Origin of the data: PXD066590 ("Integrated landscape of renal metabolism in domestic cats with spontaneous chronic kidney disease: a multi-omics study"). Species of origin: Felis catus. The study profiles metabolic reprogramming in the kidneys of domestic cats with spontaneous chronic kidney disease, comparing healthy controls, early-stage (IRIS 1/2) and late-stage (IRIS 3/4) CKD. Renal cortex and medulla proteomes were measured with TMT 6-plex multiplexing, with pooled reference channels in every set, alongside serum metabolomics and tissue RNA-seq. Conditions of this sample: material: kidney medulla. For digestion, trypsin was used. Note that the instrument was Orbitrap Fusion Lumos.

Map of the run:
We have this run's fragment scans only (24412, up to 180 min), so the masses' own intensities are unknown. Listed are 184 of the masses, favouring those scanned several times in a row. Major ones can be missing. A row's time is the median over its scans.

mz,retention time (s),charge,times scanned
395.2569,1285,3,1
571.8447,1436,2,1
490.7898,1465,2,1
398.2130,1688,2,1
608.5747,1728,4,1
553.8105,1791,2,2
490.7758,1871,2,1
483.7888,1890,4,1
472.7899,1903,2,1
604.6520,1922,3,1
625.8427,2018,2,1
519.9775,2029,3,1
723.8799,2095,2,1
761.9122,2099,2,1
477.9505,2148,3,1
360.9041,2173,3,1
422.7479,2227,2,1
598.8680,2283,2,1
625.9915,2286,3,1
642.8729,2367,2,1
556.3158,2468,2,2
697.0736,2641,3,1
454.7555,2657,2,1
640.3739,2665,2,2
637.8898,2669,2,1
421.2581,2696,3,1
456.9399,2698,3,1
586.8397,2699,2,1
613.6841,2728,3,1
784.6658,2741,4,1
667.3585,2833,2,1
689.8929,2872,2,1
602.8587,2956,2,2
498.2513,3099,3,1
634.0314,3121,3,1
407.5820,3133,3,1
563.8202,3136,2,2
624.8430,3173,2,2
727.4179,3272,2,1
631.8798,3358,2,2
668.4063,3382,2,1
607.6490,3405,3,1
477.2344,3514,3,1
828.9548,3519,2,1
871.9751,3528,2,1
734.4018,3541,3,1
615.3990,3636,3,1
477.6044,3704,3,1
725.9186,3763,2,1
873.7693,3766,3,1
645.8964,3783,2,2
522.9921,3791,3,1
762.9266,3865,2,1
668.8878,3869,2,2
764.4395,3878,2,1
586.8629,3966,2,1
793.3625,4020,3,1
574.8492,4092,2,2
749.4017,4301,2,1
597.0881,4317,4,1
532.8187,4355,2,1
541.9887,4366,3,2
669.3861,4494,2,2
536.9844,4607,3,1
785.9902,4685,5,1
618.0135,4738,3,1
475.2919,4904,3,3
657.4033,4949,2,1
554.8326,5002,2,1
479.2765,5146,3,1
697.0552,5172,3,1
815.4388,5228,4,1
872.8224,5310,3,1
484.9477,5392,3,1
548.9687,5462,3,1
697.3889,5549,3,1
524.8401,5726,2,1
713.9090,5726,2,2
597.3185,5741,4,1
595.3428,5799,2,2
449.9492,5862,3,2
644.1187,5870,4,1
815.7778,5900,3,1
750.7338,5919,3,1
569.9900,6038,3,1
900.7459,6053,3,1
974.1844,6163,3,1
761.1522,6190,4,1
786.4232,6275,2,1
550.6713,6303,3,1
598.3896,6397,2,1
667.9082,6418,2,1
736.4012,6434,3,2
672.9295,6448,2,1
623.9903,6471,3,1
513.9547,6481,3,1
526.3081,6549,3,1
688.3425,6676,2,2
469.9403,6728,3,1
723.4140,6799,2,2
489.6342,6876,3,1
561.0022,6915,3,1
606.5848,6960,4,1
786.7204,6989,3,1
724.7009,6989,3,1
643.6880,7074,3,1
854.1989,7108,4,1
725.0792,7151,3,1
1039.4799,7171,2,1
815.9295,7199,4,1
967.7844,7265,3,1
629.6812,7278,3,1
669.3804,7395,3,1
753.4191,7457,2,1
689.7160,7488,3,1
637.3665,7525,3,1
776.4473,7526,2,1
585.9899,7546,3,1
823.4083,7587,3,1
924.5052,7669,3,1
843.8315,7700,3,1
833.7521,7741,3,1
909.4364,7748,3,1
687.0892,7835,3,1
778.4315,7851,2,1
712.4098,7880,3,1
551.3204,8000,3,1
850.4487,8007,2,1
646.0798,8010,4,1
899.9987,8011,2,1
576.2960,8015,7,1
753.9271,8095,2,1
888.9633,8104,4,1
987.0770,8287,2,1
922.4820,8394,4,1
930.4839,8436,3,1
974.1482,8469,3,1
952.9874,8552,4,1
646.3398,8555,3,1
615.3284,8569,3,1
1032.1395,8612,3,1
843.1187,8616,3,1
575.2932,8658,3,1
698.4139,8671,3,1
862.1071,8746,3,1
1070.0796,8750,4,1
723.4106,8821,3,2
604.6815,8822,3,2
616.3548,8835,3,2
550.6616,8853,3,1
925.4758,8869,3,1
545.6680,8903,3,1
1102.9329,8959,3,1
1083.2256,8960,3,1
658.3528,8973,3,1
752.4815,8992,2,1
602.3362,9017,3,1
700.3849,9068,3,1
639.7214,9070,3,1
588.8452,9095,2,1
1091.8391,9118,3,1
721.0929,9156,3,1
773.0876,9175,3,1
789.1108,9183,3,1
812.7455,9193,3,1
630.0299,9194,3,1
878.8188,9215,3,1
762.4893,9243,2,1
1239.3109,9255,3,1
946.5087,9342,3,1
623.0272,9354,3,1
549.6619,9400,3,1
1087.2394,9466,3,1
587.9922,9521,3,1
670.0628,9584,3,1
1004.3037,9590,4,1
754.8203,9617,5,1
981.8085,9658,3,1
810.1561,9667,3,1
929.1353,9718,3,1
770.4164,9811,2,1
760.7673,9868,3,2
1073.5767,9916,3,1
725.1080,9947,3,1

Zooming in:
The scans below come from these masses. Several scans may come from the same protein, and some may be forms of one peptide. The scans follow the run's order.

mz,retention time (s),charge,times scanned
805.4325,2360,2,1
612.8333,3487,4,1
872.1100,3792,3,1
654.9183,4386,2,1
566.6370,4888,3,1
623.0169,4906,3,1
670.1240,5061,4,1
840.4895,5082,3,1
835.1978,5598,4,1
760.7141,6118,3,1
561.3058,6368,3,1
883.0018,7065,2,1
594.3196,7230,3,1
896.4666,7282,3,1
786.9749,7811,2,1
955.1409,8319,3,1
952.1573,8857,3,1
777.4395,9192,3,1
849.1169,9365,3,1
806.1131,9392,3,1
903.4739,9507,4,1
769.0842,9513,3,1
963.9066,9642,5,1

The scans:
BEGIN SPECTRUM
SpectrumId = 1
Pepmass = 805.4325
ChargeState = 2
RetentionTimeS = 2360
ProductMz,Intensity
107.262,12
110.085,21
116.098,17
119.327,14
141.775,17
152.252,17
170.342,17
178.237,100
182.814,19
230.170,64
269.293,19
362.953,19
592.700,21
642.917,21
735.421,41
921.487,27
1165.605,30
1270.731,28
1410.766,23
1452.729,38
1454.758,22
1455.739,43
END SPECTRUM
Interpretation: (tmt)-TNPFGESGGGTK(tmt) (90%)
Protein: Adaptor protein, phosphotyrosine interacting with PH domain and leucine zipper 1 (APPL1, A0ABI7ZPM7)
Labelled peaks: intact tag = 230.170, y(6) = 735.421, y(8) = 921.487, y(10) = 1165.605

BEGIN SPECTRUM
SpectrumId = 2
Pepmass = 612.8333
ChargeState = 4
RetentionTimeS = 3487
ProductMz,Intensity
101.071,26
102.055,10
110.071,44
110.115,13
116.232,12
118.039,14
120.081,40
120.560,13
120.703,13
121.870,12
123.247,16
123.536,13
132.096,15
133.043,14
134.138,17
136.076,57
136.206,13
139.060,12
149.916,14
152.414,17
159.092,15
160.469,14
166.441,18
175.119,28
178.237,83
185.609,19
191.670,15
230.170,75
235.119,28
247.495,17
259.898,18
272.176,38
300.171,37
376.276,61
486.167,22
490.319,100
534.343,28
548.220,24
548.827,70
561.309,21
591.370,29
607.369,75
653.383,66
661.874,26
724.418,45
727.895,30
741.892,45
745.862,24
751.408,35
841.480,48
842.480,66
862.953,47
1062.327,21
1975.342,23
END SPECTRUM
Interpretation: LQFHNVK(tmt)PEC(cam)LEAYNK(tmt) (90%)
Protein: NIPSNAP domain-containing protein (NIPSNAP2, A0ABI7XNY6)
Labelled peaks: immonium Q = 101.071, immonium E = 102.055, immonium H = 110.071, immonium F = 120.081, immonium C(cam) = 133.043, immonium Y = 136.076, intact tag = 230.170, y(1) = 376.276, y(2) = 490.319, b(7) 2+ = 548.827, y(3) = 653.383, b(9) 2+ = 661.874, y(4) = 724.418, b(10) 2+ = 741.892, b(12) 2+ = 862.953

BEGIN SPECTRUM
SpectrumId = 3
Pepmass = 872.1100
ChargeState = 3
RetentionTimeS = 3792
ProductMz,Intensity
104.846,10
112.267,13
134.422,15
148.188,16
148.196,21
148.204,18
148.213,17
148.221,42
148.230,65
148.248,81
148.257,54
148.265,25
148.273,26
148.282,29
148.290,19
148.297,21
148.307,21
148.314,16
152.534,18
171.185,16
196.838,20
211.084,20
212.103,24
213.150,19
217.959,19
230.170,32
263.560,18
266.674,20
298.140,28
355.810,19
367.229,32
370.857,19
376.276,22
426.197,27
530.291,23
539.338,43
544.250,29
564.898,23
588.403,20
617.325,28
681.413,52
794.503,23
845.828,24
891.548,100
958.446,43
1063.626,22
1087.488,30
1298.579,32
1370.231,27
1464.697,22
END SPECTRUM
Interpretation: (tmt)-HYSPEDEPNPEAQPIAAYK(tmt) (99%)
Protein: AP2-associated protein kinase 1 (AAK1, A0ABI7ZE85)
Labelled peaks: intact tag = 230.170, internal PEA = 298.140, b(1) = 367.229, y(1) = 376.276, internal PEAQ = 426.197, b(2) = 530.291, y(2) = 539.338, b(7) 2+ = 544.250, b(3) = 617.325, y(4) = 681.413, y(5) = 794.503, y(6) = 891.548, b(6) = 958.446, b(7) = 1087.488, b(9) = 1298.579

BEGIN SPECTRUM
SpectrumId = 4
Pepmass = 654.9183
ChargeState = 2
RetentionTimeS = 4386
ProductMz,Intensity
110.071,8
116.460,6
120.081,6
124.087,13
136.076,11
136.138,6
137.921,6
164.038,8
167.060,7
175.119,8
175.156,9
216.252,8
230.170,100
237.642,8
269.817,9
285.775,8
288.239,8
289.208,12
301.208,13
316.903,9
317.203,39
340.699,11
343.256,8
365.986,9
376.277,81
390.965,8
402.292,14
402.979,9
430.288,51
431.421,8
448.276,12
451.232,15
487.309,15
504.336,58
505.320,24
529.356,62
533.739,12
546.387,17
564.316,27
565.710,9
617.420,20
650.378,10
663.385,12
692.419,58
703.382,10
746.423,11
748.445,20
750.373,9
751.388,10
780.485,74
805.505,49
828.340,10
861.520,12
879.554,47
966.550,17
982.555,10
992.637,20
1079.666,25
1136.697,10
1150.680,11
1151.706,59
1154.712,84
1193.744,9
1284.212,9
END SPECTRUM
Interpretation: (tmt)-SIVYIQK(tmt) (99%)
Protein: Kynurenine formamidase (AFMID, A0ABI7ZWE5)
Labelled peaks: immonium Y = 136.076, intact tag = 230.170, a(1) = 289.208, b(1) = 317.203, y(1) = 376.277, a(2) = 402.292, b(2) = 430.288, y(2)-NH3 = 487.309, y(2) = 504.336, b(3) = 529.356, y(3) = 617.420, b(4) = 692.419, y(4) = 780.485, b(5) = 805.505, y(5) = 879.554, y(6) = 992.637

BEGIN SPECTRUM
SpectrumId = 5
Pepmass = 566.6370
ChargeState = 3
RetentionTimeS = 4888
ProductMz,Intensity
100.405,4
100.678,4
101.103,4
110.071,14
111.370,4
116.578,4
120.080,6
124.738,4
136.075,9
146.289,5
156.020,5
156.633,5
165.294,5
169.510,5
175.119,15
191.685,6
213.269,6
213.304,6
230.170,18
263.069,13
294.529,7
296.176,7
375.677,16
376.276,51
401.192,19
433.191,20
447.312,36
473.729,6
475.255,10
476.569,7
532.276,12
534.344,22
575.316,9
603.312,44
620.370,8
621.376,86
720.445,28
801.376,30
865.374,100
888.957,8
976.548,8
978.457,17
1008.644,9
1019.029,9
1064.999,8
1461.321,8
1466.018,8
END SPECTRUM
Interpretation: (tmt)-GMGGAM(ox)DLVSSAK(tmt) (99%)
Protein: Succinyl-CoA:3-ketoacid-coenzyme A transferase (OXCT1, A0ABI7Z1F6)
Labelled peaks: intact tag = 230.170, internal M(ox)D = 263.069, y(1) = 376.276, y(2) = 447.312, b(3) = 475.255, b(4) = 532.276, y(3) = 534.344, a(5) = 575.316, b(5) = 603.312, y(4) = 621.376, y(5) = 720.445, b(7)-CH4SO = 801.376, b(7) = 865.374, b(8) = 978.457

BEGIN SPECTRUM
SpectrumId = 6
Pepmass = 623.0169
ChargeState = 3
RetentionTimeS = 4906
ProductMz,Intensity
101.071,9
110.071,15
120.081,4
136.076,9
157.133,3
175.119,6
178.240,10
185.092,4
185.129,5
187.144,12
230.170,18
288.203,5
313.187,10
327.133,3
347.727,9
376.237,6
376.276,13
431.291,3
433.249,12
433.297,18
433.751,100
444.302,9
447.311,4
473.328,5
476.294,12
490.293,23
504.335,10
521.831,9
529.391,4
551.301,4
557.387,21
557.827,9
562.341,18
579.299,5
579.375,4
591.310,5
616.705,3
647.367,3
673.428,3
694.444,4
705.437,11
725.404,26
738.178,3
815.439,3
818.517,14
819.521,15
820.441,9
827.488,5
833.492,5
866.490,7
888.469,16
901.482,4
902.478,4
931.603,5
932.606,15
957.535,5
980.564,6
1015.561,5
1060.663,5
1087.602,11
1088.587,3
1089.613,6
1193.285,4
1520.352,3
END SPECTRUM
Interpretation: (tmt)-LTIHGDLYYEGK(tmt) (99%)
Protein: SAP domain-containing protein (SF3B2, A0ABI8ARR3)
Labelled peaks: immonium H = 110.071, immonium Y = 136.076, intact tag = 230.170, internal YY = 327.133, b(4) 2+ = 347.727, b(5) 2+ = 376.237, y(1) = 376.276, y(2) = 433.297, b(6) 2+ = 433.751, b(2) = 444.302, b(7) 2+ = 490.293, a(3) = 529.391, b(3) = 557.387, y(3) = 562.341, b(4) = 694.444, y(4) = 725.404, b(6) = 866.490, y(5) = 888.469

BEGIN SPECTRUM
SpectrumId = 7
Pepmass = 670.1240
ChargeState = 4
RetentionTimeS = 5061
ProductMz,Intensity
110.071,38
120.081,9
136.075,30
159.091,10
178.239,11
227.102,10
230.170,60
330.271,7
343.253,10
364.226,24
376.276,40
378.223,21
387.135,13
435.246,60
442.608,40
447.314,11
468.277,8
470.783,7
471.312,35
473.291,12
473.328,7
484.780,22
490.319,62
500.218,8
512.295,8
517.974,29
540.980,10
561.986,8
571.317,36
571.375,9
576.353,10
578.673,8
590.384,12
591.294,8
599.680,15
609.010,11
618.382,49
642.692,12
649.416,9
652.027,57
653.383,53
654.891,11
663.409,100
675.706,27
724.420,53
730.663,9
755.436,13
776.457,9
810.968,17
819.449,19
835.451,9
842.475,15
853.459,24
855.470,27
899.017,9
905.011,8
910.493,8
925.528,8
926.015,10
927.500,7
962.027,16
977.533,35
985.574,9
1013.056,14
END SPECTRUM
Against scan 2, the neutral mass is about 229.16 Da heavier. The peaks in common include that scan's y(1), y(2), y(3) and y(4). Moved by the same mass, divided by the ion's charge: scan 2's b(7) 2+ to 663.409, b(9) 2+ to 776.457, b(12) 2+ to 977.533.
Interpretation: (tmt)-LQFHNVK(tmt)PEC(cam)LEAYNK(tmt) (99%)
Protein: NIPSNAP domain-containing protein (NIPSNAP2, A0ABI7XNY6)
Labelled peaks: immonium H = 110.071, immonium F = 120.081, immonium Y = 136.075, internal PE = 227.102, intact tag = 230.170, b(1) = 343.253, y(1) = 376.276, b(4) 2+ = 378.223, internal PEC(cam) = 387.135, b(5) 2+ = 435.246, b(7) 3+ = 442.608, b(2) = 471.312, y(2)-NH3 = 473.291, b(6) 2+ = 484.780, y(2) = 490.319, internal PEC(cam)L = 500.218, b(9) 3+ = 517.974, b(10) 3+ = 571.317, internal NVK(tmt) = 571.375, a(3) = 590.384, b(11) 3+ = 609.010, b(3) = 618.382, b(12) 3+ = 652.027, y(3) = 653.383, b(7)-NH3 2+ = 654.891, b(7) 2+ = 663.409, b(13) 3+ = 675.706, y(4) = 724.420, b(4) = 755.436, b(9) 2+ = 776.457, y(5)-H2O = 835.451, y(5) = 853.459, y(10) 2+ = 855.470, y(11) 2+ = 905.011, y(12) 2+ = 962.027, b(12) 2+ = 977.533, b(13) 2+ = 1013.056

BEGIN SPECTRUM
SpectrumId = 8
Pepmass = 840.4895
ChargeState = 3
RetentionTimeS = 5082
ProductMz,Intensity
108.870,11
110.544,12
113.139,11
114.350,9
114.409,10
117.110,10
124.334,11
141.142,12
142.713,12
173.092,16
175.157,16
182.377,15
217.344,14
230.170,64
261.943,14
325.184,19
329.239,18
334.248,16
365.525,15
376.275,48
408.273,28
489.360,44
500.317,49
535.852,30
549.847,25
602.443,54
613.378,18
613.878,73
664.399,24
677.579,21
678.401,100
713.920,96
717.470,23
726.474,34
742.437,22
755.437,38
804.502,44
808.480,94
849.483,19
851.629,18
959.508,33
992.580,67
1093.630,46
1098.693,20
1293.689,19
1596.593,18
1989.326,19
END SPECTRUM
Interpretation: (tmt)-VK(tmt)EPSVQEATSTSDILK(tmt) (99%)
Protein: PWI domain-containing protein (SRRM1, A0ABI8ACI0)
Labelled peaks: internal AT = 173.092, intact tag = 230.170, b(1) = 329.239, y(1) = 376.275, b(3) 2+ = 408.273, y(2) = 489.360, b(5) 2+ = 500.317, b(6) 2+ = 549.847, y(3) = 602.443, b(7) 2+ = 613.878, b(8) 2+ = 678.401, b(9) 2+ = 713.920, y(4) = 717.470, b(10)-H2O 2+ = 755.437, y(5) = 804.502, b(12)-H2O 2+ = 849.483, b(14) 2+ = 959.508, y(7) = 992.580, y(8) = 1093.630, b(6) = 1098.693

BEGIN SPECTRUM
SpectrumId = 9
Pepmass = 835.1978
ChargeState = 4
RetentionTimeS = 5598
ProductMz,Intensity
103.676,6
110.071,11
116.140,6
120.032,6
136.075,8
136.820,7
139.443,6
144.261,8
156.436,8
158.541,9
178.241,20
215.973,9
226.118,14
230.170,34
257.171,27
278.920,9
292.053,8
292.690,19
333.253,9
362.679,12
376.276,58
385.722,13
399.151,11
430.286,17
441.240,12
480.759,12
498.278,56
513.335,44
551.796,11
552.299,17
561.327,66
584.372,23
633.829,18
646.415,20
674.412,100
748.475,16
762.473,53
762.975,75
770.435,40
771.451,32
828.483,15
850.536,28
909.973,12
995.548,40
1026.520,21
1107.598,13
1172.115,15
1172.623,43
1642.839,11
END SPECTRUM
Interpretation: (tmt)-TVMIPGPQLK(tmt)PGEDYEEPQGEAHK(tmt) (99%)
Protein: Large ribosomal subunit protein mL45 (MRPL45, A0ABI7XXR6)
Labelled peaks: immonium H = 110.071, immonium Y = 136.075, internal PQ = 226.118, intact tag = 230.170, y(2) 2+ = 257.171, y(3) 2+ = 292.690, y(1) = 376.276, y(5) 2+ = 385.722, internal PGED = 399.151, b(2) = 430.286, y(6)-NH3 2+ = 441.240, y(7) 2+ = 498.278, y(2) = 513.335, b(3) = 561.327, y(3) = 584.372, a(4) = 646.415, b(4) = 674.412, b(10) 2+ = 762.473, b(10) 2+ iso1 = 762.975, y(5) = 770.435, b(6) = 828.483, internal PGPQLK(tmt) = 850.536, y(7) = 995.548, b(16) 2+ = 1107.598, b(17) 2+ = 1172.115

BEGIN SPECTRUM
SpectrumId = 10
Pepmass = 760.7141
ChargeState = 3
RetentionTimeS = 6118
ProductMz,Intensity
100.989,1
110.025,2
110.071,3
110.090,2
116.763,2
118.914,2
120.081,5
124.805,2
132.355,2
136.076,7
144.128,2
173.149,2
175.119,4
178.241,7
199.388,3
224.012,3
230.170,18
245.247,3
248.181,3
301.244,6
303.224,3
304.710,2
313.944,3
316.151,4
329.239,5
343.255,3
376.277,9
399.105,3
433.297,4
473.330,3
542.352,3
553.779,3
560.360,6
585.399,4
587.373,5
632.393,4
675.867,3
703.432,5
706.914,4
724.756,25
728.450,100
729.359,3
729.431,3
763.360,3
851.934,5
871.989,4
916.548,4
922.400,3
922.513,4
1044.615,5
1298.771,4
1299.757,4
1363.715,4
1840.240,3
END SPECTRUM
Interpretation: unidentified

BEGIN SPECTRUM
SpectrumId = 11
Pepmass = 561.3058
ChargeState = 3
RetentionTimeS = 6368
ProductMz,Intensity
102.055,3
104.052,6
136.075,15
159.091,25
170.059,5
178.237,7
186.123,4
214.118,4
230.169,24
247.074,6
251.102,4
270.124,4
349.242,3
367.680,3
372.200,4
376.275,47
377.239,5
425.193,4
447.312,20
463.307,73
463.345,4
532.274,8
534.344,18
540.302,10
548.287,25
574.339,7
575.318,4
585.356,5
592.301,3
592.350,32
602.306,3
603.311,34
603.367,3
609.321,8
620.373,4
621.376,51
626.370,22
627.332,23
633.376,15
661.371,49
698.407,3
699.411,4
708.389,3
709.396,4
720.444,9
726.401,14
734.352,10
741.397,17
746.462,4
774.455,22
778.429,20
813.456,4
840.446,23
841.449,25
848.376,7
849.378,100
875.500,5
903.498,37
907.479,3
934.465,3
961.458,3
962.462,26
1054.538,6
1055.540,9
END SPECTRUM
Against scan 5, the neutral mass is about 15.99 Da lighter. The peaks in common include that scan's b(4), b(5), y(1), y(2), y(3), y(4) and y(5). Moved by the same mass: that scan's b(7) to 849.378, b(8) to 962.462.
Interpretation: (tmt)-GMGGAMDLVSSAK(tmt) (99%)
Protein: Succinyl-CoA:3-ketoacid-coenzyme A transferase (OXCT1, A0ABI7Z1F6)
Labelled peaks: immonium M = 104.052, intact tag = 230.169, y(1) = 376.275, y(2) = 447.312, b(4) = 532.274, y(3) = 534.344, y(8) 2+ = 540.302, a(5) = 575.318, b(5) = 603.311, y(4)-H2O = 603.367, y(4) = 621.376, y(5) = 720.444, b(6) = 734.352, p 2+ = 841.449, b(7) = 849.378, a(8) = 934.465, b(8) = 962.462

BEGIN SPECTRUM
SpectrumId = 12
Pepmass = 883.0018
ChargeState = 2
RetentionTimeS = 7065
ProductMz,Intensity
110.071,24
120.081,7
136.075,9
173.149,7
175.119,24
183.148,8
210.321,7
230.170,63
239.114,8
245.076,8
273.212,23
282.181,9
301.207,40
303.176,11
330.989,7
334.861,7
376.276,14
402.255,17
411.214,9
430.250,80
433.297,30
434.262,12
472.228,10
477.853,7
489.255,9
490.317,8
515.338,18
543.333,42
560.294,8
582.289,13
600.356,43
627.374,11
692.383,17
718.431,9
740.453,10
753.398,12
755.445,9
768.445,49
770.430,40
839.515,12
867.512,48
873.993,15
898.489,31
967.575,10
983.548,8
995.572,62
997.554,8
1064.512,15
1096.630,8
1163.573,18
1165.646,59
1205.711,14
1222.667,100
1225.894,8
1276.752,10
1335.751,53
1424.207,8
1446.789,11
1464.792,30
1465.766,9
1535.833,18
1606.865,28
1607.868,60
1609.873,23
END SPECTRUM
Interpretation: (tmt)-AELGPAVQPLAWQR (99%)
Protein: Complement factor D (MPP2, A0ABI8A748)
Labelled peaks: y(1) = 175.119, intact tag = 230.170, a(1) = 273.212, internal PLA = 282.181, b(1) = 301.207, y(2) = 303.176, a(2) = 402.255, b(2) = 430.250, y(3)-NH3 = 472.228, y(3) = 489.255, a(3) = 515.338, b(3) = 543.333, y(4) = 560.294, b(4) = 600.356, a(6) = 740.453, y(6)-NH3 = 753.398, b(6) = 768.445, y(6) = 770.430, a(7) = 839.515, b(7) = 867.512, p-H2O 2+ = 873.993, y(7) = 898.489, a(8) = 967.575, b(8) = 995.572, y(8) = 997.554, y(10) = 1165.646, b(10) = 1205.711, y(11) = 1222.667, b(11) = 1276.752, y(12) = 1335.751, y(13)-H2O = 1446.789, y(13) = 1464.792

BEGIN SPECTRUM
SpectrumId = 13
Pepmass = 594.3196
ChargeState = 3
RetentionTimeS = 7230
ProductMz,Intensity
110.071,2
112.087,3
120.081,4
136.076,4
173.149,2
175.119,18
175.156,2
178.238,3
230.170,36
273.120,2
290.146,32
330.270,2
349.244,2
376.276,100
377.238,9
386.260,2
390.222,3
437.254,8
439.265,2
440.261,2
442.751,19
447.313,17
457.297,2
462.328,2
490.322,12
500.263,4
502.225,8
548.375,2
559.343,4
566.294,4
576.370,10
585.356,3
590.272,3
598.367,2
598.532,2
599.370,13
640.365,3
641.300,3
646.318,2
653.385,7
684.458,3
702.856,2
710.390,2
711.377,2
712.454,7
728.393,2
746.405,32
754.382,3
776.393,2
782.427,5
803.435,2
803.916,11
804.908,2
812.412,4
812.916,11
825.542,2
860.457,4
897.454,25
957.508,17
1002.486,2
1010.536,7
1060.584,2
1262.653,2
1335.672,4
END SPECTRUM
Interpretation: (tmt)-FIYEDLIRPDDR (99%)
Protein: Anion exchange protein (SLC4A1, A0ABI7ZBZ1)
Labelled peaks: immonium R-NH3 = 112.087, immonium F = 120.081, immonium Y = 136.076, y(1) = 175.119, intact tag = 230.170, y(2)-NH3 = 273.120, y(2) = 290.146, a(1) = 349.244, b(1) = 377.238, y(7) 2+ = 442.751, a(2) = 462.328, b(2) = 490.322, y(8) 2+ = 500.263, y(4) = 502.225, b(8) 2+ = 640.365, y(5)-NH3 = 641.300, y(10) 2+ = 646.318, b(3) = 653.385, y(11) 2+ = 702.856, b(10) 2+ = 746.405, y(6)-NH3 = 754.382, b(4) = 782.427, b(11) 2+ = 803.916, b(5) = 897.454, b(6) = 1010.536

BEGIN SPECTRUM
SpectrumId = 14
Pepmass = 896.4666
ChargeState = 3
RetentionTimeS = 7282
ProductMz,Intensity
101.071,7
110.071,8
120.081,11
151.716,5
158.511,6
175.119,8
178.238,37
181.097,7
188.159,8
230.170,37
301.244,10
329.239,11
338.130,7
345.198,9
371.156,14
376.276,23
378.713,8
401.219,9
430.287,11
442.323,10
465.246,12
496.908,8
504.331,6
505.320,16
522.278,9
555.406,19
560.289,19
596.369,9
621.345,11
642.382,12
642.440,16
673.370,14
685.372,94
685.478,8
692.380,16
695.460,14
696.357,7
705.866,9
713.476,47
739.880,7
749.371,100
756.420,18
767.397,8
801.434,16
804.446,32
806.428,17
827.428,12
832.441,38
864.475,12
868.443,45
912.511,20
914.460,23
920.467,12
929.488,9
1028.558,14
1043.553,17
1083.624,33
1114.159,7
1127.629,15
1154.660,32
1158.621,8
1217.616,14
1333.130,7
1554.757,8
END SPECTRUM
Interpretation: (tmt)-SDQLQQVVQSQGFVSYC(cam)QK(tmt) (99%)
Protein: Protein transport protein Sec31A (SEC31A, A0ABI7YAX8)
Labelled peaks: immonium Q = 101.071, immonium F = 120.081, intact tag = 230.170, y(1) = 376.276, y(2) = 504.331, b(3) = 560.289, b(4) = 673.370, b(5) = 801.434, y(4) = 827.428, y(5) = 914.460, b(6) = 929.488, b(7) = 1028.558, b(8) = 1127.629, y(8) = 1217.616

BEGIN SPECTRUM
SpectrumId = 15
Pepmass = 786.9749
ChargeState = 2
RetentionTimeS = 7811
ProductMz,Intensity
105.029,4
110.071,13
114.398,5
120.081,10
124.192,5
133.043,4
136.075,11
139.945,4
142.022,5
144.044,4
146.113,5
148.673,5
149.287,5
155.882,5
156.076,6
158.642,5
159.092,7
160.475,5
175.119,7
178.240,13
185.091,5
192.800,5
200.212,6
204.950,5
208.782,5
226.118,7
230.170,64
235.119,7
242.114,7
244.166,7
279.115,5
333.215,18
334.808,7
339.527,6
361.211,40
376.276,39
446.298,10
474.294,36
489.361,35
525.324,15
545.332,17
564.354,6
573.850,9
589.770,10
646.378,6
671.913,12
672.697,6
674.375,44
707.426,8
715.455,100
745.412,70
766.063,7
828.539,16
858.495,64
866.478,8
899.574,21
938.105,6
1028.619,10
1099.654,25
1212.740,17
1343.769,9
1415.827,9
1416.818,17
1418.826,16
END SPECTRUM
Interpretation: (tmt)-MIAEALPELK(tmt) (99%)
Protein: Malate dehydrogenase, mitochondrial (MDH2, K0J107)
Labelled peaks: intact tag = 230.170, a(1) = 333.215, b(1) = 361.211, y(1) = 376.276, a(2) = 446.298, b(2) = 474.294, y(2) = 489.361, b(3) = 545.332, a(4) = 646.378, b(4) = 674.375, y(4) = 715.455, b(5) = 745.412, y(5) = 828.539, b(6) = 858.495, y(6) = 899.574, y(7) = 1028.619, y(8) = 1099.654, y(9) = 1212.740

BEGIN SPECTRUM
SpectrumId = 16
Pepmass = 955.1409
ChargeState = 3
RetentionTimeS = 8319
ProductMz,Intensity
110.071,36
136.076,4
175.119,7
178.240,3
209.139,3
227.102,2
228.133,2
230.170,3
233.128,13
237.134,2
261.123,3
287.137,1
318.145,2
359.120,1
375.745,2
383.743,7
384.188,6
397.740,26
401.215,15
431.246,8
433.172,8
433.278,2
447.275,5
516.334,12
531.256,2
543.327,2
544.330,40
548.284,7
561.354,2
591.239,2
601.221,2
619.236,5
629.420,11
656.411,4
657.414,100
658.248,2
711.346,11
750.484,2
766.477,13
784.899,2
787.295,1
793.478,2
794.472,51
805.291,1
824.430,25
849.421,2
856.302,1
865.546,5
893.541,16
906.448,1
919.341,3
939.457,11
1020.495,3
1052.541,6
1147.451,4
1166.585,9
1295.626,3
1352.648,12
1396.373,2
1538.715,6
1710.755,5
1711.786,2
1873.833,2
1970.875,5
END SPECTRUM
Interpretation: (tmt)-SNLLHVPYGDGEGENLDIYFPER (99%)
Protein: Kynurenine formamidase (AFMID, A0ABI7ZWE5)
Labelled peaks: immonium H = 110.071, immonium Y = 136.076, y(1) = 175.119, internal HV-CO = 209.139, internal PE = 227.102, internal NL = 228.133, intact tag = 230.170, internal PY-CO = 233.128, internal HV = 237.134, internal PY = 261.123, y(2)-NH3 = 287.137, internal PYG = 318.145, internal GDGE = 359.120, y(3)-NH3 = 384.188, b(5) 2+ = 397.740, y(3) = 401.215, b(2) = 431.246, internal PYGD = 433.172, b(6) 2+ = 447.275, a(3) = 516.334, y(4)-NH3 = 531.256, b(3) = 544.330, y(4) = 548.284, internal PYGDGE = 619.236, a(4) = 629.420, b(4) = 657.414, y(5) = 711.346, a(5) = 766.477, b(13) 2+ = 784.899, b(5) = 794.472, y(6) = 824.430, b(14) 2+ = 849.421, a(6) = 865.546, b(6) = 893.541, b(15) 2+ = 906.448, y(7) = 939.457, b(17) 2+ = 1020.495, y(8) = 1052.541, y(9) = 1166.585, y(10) = 1295.626, y(11) = 1352.648, y(13) = 1538.715, y(15) = 1710.755, y(16) = 1873.833, y(17) = 1970.875

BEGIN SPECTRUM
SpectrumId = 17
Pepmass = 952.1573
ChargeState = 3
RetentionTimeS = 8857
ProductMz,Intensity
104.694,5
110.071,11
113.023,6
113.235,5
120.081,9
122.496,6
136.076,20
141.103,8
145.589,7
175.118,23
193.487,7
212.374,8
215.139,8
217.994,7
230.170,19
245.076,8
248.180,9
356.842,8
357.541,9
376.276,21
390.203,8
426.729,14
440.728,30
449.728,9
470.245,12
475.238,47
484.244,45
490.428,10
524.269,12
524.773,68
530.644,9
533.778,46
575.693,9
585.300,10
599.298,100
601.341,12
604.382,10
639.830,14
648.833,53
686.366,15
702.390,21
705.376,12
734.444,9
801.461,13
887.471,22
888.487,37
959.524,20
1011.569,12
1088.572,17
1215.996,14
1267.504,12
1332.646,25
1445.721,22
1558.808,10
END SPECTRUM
Interpretation: (tmt)-VQNN(deam)GHSVMVLLEDEASVTGGGLAAR (90%); alternatively (tmt)-VQN(deam)NGHSVMVLLEDEASVTGGGLAAR (5%)
The doubt is over which residue is modified.
Protein: Carbonic anhydrase (CA4, A0ABI7XS31)
Labelled peaks for the leading candidate: immonium H = 110.071, y(1) = 175.118, intact tag = 230.170, internal ED = 245.076, b(6) 2+ = 440.728, b(7)-H2O 2+ = 475.238, b(7) 2+ = 484.244, b(8)-H2O 2+ = 524.773, b(8) 2+ = 533.778, b(9) 2+ = 599.298, y(7) = 601.341, b(10)-H2O 2+ = 639.830, b(10) 2+ = 648.833, b(4) = 686.366, y(8) = 702.390, b(11) 2+ = 705.376, y(9) = 801.461, y(10) = 888.487, y(11) = 959.524, y(12) = 1088.572, y(14) = 1332.646, y(15) = 1445.721, y(16) = 1558.808

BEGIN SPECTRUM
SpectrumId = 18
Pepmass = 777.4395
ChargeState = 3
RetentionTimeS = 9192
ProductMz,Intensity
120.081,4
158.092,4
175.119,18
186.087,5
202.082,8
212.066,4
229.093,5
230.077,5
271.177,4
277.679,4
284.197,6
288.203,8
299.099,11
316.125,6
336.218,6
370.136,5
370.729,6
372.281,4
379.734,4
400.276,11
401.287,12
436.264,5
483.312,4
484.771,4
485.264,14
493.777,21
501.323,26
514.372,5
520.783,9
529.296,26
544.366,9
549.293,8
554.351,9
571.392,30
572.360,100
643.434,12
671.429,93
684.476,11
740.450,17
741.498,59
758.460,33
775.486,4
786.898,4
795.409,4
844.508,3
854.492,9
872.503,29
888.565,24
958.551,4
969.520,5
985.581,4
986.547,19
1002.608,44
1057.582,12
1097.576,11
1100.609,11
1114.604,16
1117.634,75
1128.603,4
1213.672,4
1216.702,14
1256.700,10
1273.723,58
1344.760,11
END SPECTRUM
Interpretation: (tmt)-GLTAVSNNAGVDNFGLGLLLR (99%)
Protein: Succinyl-CoA:3-ketoacid-coenzyme A transferase (OXCT1, A0ABI7Z1F6)
Labelled peaks: immonium F = 120.081, y(1)-NH3 = 158.092, y(1) = 175.119, internal NA = 186.087, internal SN = 202.082, internal NN = 229.093, internal DN = 230.077, y(2)-NH3 = 271.177, internal LGL = 284.197, y(2) = 288.203, internal SNN = 316.125, a(2) = 372.281, b(2) = 400.276, y(3) = 401.287, b(3)-H2O = 483.312, b(3) = 501.323, y(4) = 514.372, a(4) = 544.366, b(4)-H2O = 554.351, y(5) = 571.392, b(4) = 572.360, a(5) = 643.434, b(5) = 671.429, y(6) = 684.476, b(6)-H2O = 740.450, y(7) = 741.498, b(6) = 758.460, a(7) = 844.508, b(7)-H2O = 854.492, b(7) = 872.503, y(8) = 888.565, a(8) = 958.551, b(8)-NH3 = 969.520, y(9)-NH3 = 985.581, b(8) = 986.547, y(9) = 1002.608, b(9) = 1057.582, b(10)-NH3 = 1097.576, y(10)-NH3 = 1100.609, b(10) = 1114.604, y(10) = 1117.634, b(11) = 1213.672, y(11) = 1216.702, y(12)-NH3 = 1256.700, y(12) = 1273.723, y(13) = 1344.760

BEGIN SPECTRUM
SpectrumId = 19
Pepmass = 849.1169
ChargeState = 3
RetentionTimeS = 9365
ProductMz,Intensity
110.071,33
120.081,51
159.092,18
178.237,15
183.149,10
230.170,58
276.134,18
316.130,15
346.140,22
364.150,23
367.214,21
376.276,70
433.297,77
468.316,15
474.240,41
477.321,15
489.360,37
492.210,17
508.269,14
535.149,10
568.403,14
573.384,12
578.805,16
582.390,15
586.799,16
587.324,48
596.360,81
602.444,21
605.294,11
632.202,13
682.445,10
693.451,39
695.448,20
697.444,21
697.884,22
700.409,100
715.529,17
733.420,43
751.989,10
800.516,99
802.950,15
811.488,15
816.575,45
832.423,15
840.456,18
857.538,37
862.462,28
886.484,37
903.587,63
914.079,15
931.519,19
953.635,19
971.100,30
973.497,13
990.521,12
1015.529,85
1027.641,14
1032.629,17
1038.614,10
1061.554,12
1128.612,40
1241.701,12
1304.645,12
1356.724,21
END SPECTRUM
Interpretation: (tmt)-EDLIWELLN(deam)QAQEHYGK(tmt) (95%)
Protein: Serotransferrin (TF, A0ABI7XZV6)
Labelled peaks: immonium H = 110.071, immonium W = 159.092, intact tag = 230.170, internal WE = 316.130, y(4) 2+ = 367.214, y(1) = 376.276, y(2) = 433.297, b(2) = 474.240, y(8)-NH3 2+ = 586.799, b(3) = 587.324, y(3) = 596.360, b(4) = 700.409, y(4) = 733.420, y(5) = 862.462, b(5) = 886.484, y(6)-NH3 = 973.497, y(6) = 990.521, b(6) = 1015.529, y(7) = 1061.554, b(7) = 1128.612, b(8) = 1241.701, y(9) = 1304.645, b(9) = 1356.724

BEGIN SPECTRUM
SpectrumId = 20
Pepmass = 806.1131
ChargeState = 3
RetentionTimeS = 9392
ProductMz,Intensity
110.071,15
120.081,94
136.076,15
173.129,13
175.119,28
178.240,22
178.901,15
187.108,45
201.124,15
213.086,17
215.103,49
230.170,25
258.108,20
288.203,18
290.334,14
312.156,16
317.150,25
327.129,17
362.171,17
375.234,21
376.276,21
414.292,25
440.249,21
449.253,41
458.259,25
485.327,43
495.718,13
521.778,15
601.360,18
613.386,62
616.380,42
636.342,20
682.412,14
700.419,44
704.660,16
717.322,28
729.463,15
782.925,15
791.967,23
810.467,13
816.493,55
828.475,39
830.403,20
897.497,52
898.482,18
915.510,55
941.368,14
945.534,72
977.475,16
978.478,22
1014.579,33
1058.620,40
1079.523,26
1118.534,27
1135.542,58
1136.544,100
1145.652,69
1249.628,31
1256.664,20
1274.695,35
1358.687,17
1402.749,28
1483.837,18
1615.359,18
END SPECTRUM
Interpretation: (tmt)-AIAQSQSVQESLESLLQSIR (99%)
Protein: Microtubule actin crosslinking factor 1 (MACF1, A0ABI8AGN4)
Labelled peaks: internal SL-CO = 173.129, y(1) = 175.119, internal SV = 187.108, internal SL = 201.124, intact tag = 230.170, internal QE = 258.108, y(2) = 288.203, y(3) = 375.234, b(2) = 414.292, b(3) = 485.327, b(4) = 613.386, y(5) = 616.380, b(5)-H2O = 682.412, b(5) = 700.419, y(6) = 729.463, b(6)-H2O = 810.467, y(7) = 816.493, b(6) = 828.475, b(7)-H2O = 897.497, b(7)-NH3 = 898.482, b(7) = 915.510, y(8) = 945.534, b(8) = 1014.579, y(9) = 1058.620, y(10) = 1145.652, y(11) = 1274.695, y(12) = 1402.749

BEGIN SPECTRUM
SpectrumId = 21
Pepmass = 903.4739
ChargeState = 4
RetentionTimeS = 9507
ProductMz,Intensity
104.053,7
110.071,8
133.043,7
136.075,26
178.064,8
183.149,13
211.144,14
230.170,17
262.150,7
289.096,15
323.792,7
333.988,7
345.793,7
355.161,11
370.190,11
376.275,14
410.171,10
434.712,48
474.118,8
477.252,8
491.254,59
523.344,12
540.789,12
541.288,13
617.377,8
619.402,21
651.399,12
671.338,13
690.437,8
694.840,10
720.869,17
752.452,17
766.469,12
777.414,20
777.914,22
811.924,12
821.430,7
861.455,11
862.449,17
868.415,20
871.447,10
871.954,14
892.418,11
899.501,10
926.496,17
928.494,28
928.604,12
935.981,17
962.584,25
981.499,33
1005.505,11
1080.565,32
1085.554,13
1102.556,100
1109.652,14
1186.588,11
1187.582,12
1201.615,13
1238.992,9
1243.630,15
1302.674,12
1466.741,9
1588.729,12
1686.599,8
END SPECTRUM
Interpretation: (tmt)-VIDELSSC(cam)HAVLSTQLADAMMFPITQFK(tmt) (90%)
Protein: Adaptor protein, phosphotyrosine interacting with PH domain and leucine zipper 1 (APPL1, A0ABI7ZPM7)
Labelled peaks: immonium M = 104.053, immonium H = 110.071, immonium C(cam) = 133.043, intact tag = 230.170, y(1) = 376.275, y(2) = 523.344, y(3) = 651.399, b(10) 2+ = 671.338, b(11) 2+ = 720.869, y(4) = 752.452, b(12) 2+ = 777.414, b(12) 2+ iso1 = 777.914, b(13)-H2O 2+ = 811.924, b(14)-H2O 2+ = 862.449, b(14) 2+ = 871.447, b(14) 2+ iso1 = 871.954, y(14)-H2O 2+ = 926.496, y(6) = 962.584, y(7) = 1109.652
Likely interfering peptide: (tmt)-HGWEELVYYTVPLIQEMESR (3+), giving y(2) = 262.150, b(5) = 868.415, y(7) = 892.418, b(6) = 981.499, y(8) = 1005.505, b(7) = 1080.565, y(9) = 1102.556, y(10) = 1201.615, b(8) = 1243.630, y(11) = 1302.674

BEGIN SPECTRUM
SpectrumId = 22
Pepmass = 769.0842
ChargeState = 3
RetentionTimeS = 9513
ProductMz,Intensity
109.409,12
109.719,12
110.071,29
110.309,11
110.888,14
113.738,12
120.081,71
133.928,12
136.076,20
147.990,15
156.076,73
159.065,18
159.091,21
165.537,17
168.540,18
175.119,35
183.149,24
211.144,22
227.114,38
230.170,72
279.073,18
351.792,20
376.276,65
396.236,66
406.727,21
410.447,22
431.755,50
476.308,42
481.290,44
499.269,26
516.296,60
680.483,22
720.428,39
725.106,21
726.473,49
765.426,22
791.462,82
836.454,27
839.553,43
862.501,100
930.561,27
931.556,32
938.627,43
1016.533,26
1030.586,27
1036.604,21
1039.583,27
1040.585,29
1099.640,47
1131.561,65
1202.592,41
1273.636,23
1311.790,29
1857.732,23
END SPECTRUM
Interpretation: (tmt)-FVPFAAVAAAN(deam)C(cam)INIPLMR (95%)
Protein: Sideroflexin-1 (SFXN1, A0ABI7ZSE8)
Labelled peaks: immonium F = 120.081, y(1) = 175.119, intact tag = 230.170, b(2) = 476.308, y(4)-NH3 = 499.269, y(4) = 516.296, b(4) = 720.428, b(5) = 791.462, b(6) = 862.501, y(8) = 1016.533, y(9) = 1131.561, y(10) = 1202.592, y(11) = 1273.636

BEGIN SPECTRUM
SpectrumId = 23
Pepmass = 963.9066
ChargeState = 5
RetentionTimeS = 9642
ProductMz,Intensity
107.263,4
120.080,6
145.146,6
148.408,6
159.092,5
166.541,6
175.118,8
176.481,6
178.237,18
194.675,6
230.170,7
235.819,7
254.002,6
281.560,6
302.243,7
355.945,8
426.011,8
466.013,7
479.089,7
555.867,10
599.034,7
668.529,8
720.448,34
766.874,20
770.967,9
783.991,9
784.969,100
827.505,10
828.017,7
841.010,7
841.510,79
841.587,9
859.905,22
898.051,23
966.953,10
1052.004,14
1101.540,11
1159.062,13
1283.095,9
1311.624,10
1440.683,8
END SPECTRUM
Interpretation: (tmt)-LK(tmt)PALETLDELLAAGEAGTFDVAVVDADK(tmt)ENC(cam)AAYYER (90%)
Protein: Catechol-O-methyltransferase domain containing 1 (COMTD1, A0ABI7ZHH1)
Labelled peaks: immonium F = 120.080, y(1) = 175.118, intact tag = 230.170, b(6) 2+ = 555.867, b(9) 2+ = 720.448, y(10) 2+ = 766.874, b(10) 2+ = 784.969, b(11) 2+ = 841.510, y(12) 2+ = 859.905, b(12) 2+ = 898.051, y(14) 2+ = 966.953, y(16) 2+ = 1052.004, y(17) 2+ = 1101.540, y(18) 2+ = 1159.062, y(21) 2+ = 1311.624

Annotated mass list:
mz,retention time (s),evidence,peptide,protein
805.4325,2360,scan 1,(tmt)-TNPFGESGGGTK(tmt),APPL1
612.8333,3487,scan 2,LQFHNVK(tmt)PEC(cam)LEAYNK(tmt),NIPSNAP2
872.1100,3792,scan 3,(tmt)-HYSPEDEPNPEAQPIAAYK(tmt),AAK1
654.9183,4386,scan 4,(tmt)-SIVYIQK(tmt),AFMID
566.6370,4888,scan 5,(tmt)-GMGGAM(ox)DLVSSAK(tmt),OXCT1
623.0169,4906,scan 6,(tmt)-LTIHGDLYYEGK(tmt),SF3B2
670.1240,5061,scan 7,(tmt)-LQFHNVK(tmt)PEC(cam)LEAYNK(tmt),NIPSNAP2
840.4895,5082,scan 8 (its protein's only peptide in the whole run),(tmt)-VK(tmt)EPSVQEATSTSDILK(tmt),SRRM1 (rests on one peptide)
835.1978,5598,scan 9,(tmt)-TVMIPGPQLK(tmt)PGEDYEEPQGEAHK(tmt),MRPL45
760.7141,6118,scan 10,unknown,-
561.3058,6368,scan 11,(tmt)-GMGGAMDLVSSAK(tmt),OXCT1
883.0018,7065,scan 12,(tmt)-AELGPAVQPLAWQR,MPP2
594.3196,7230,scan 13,(tmt)-FIYEDLIRPDDR,SLC4A1
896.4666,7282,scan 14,(tmt)-SDQLQQVVQSQGFVSYC(cam)QK(tmt),SEC31A
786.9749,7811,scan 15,(tmt)-MIAEALPELK(tmt),MDH2
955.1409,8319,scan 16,(tmt)-SNLLHVPYGDGEGENLDIYFPER,AFMID
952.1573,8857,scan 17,(tmt)-VQNN(deam)GHSVMVLLEDEASVTGGGLAAR (site uncertain),CA4
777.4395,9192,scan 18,(tmt)-GLTAVSNNAGVDNFGLGLLLR,OXCT1
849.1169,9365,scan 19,(tmt)-EDLIWELLN(deam)QAQEHYGK(tmt),Serotransferrin (A0ABI7XZV6)
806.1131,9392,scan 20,(tmt)-AIAQSQSVQESLESLLQSIR,MACF1
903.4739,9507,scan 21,(tmt)-VIDELSSC(cam)HAVLSTQLADAMMFPITQFK(tmt),APPL1
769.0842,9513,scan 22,(tmt)-FVPFAAVAAAN(deam)C(cam)INIPLMR,SFXN1
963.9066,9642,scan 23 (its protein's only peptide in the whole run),(tmt)-LK(tmt)PALETLDELLAAGEAGTFDVAVVDADK(tmt)ENC(cam)AAYYER,COMTD1 (rests on one peptide)

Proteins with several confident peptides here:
- Scans 1 and 21: 2 peptides of Adaptor protein, phosphotyrosine interacting with PH domain and leucine zipper 1 (APPL1, A0ABI7ZPM7). These scans cover residues 92-119 and 478-489 of its 725 residues.
- Scans 4 and 16: 2 peptides of Kynurenine formamidase (AFMID, A0ABI7ZWE5). These scans cover residues 31-53 and 114-120 of its 277 residues.
- Scans 5, 11 and 18: 2 peptides of Succinyl-CoA:3-ketoacid-coenzyme A transferase (OXCT1, A0ABI7Z1F6). These scans cover residues 84-104 and 422-434 of its 562 residues.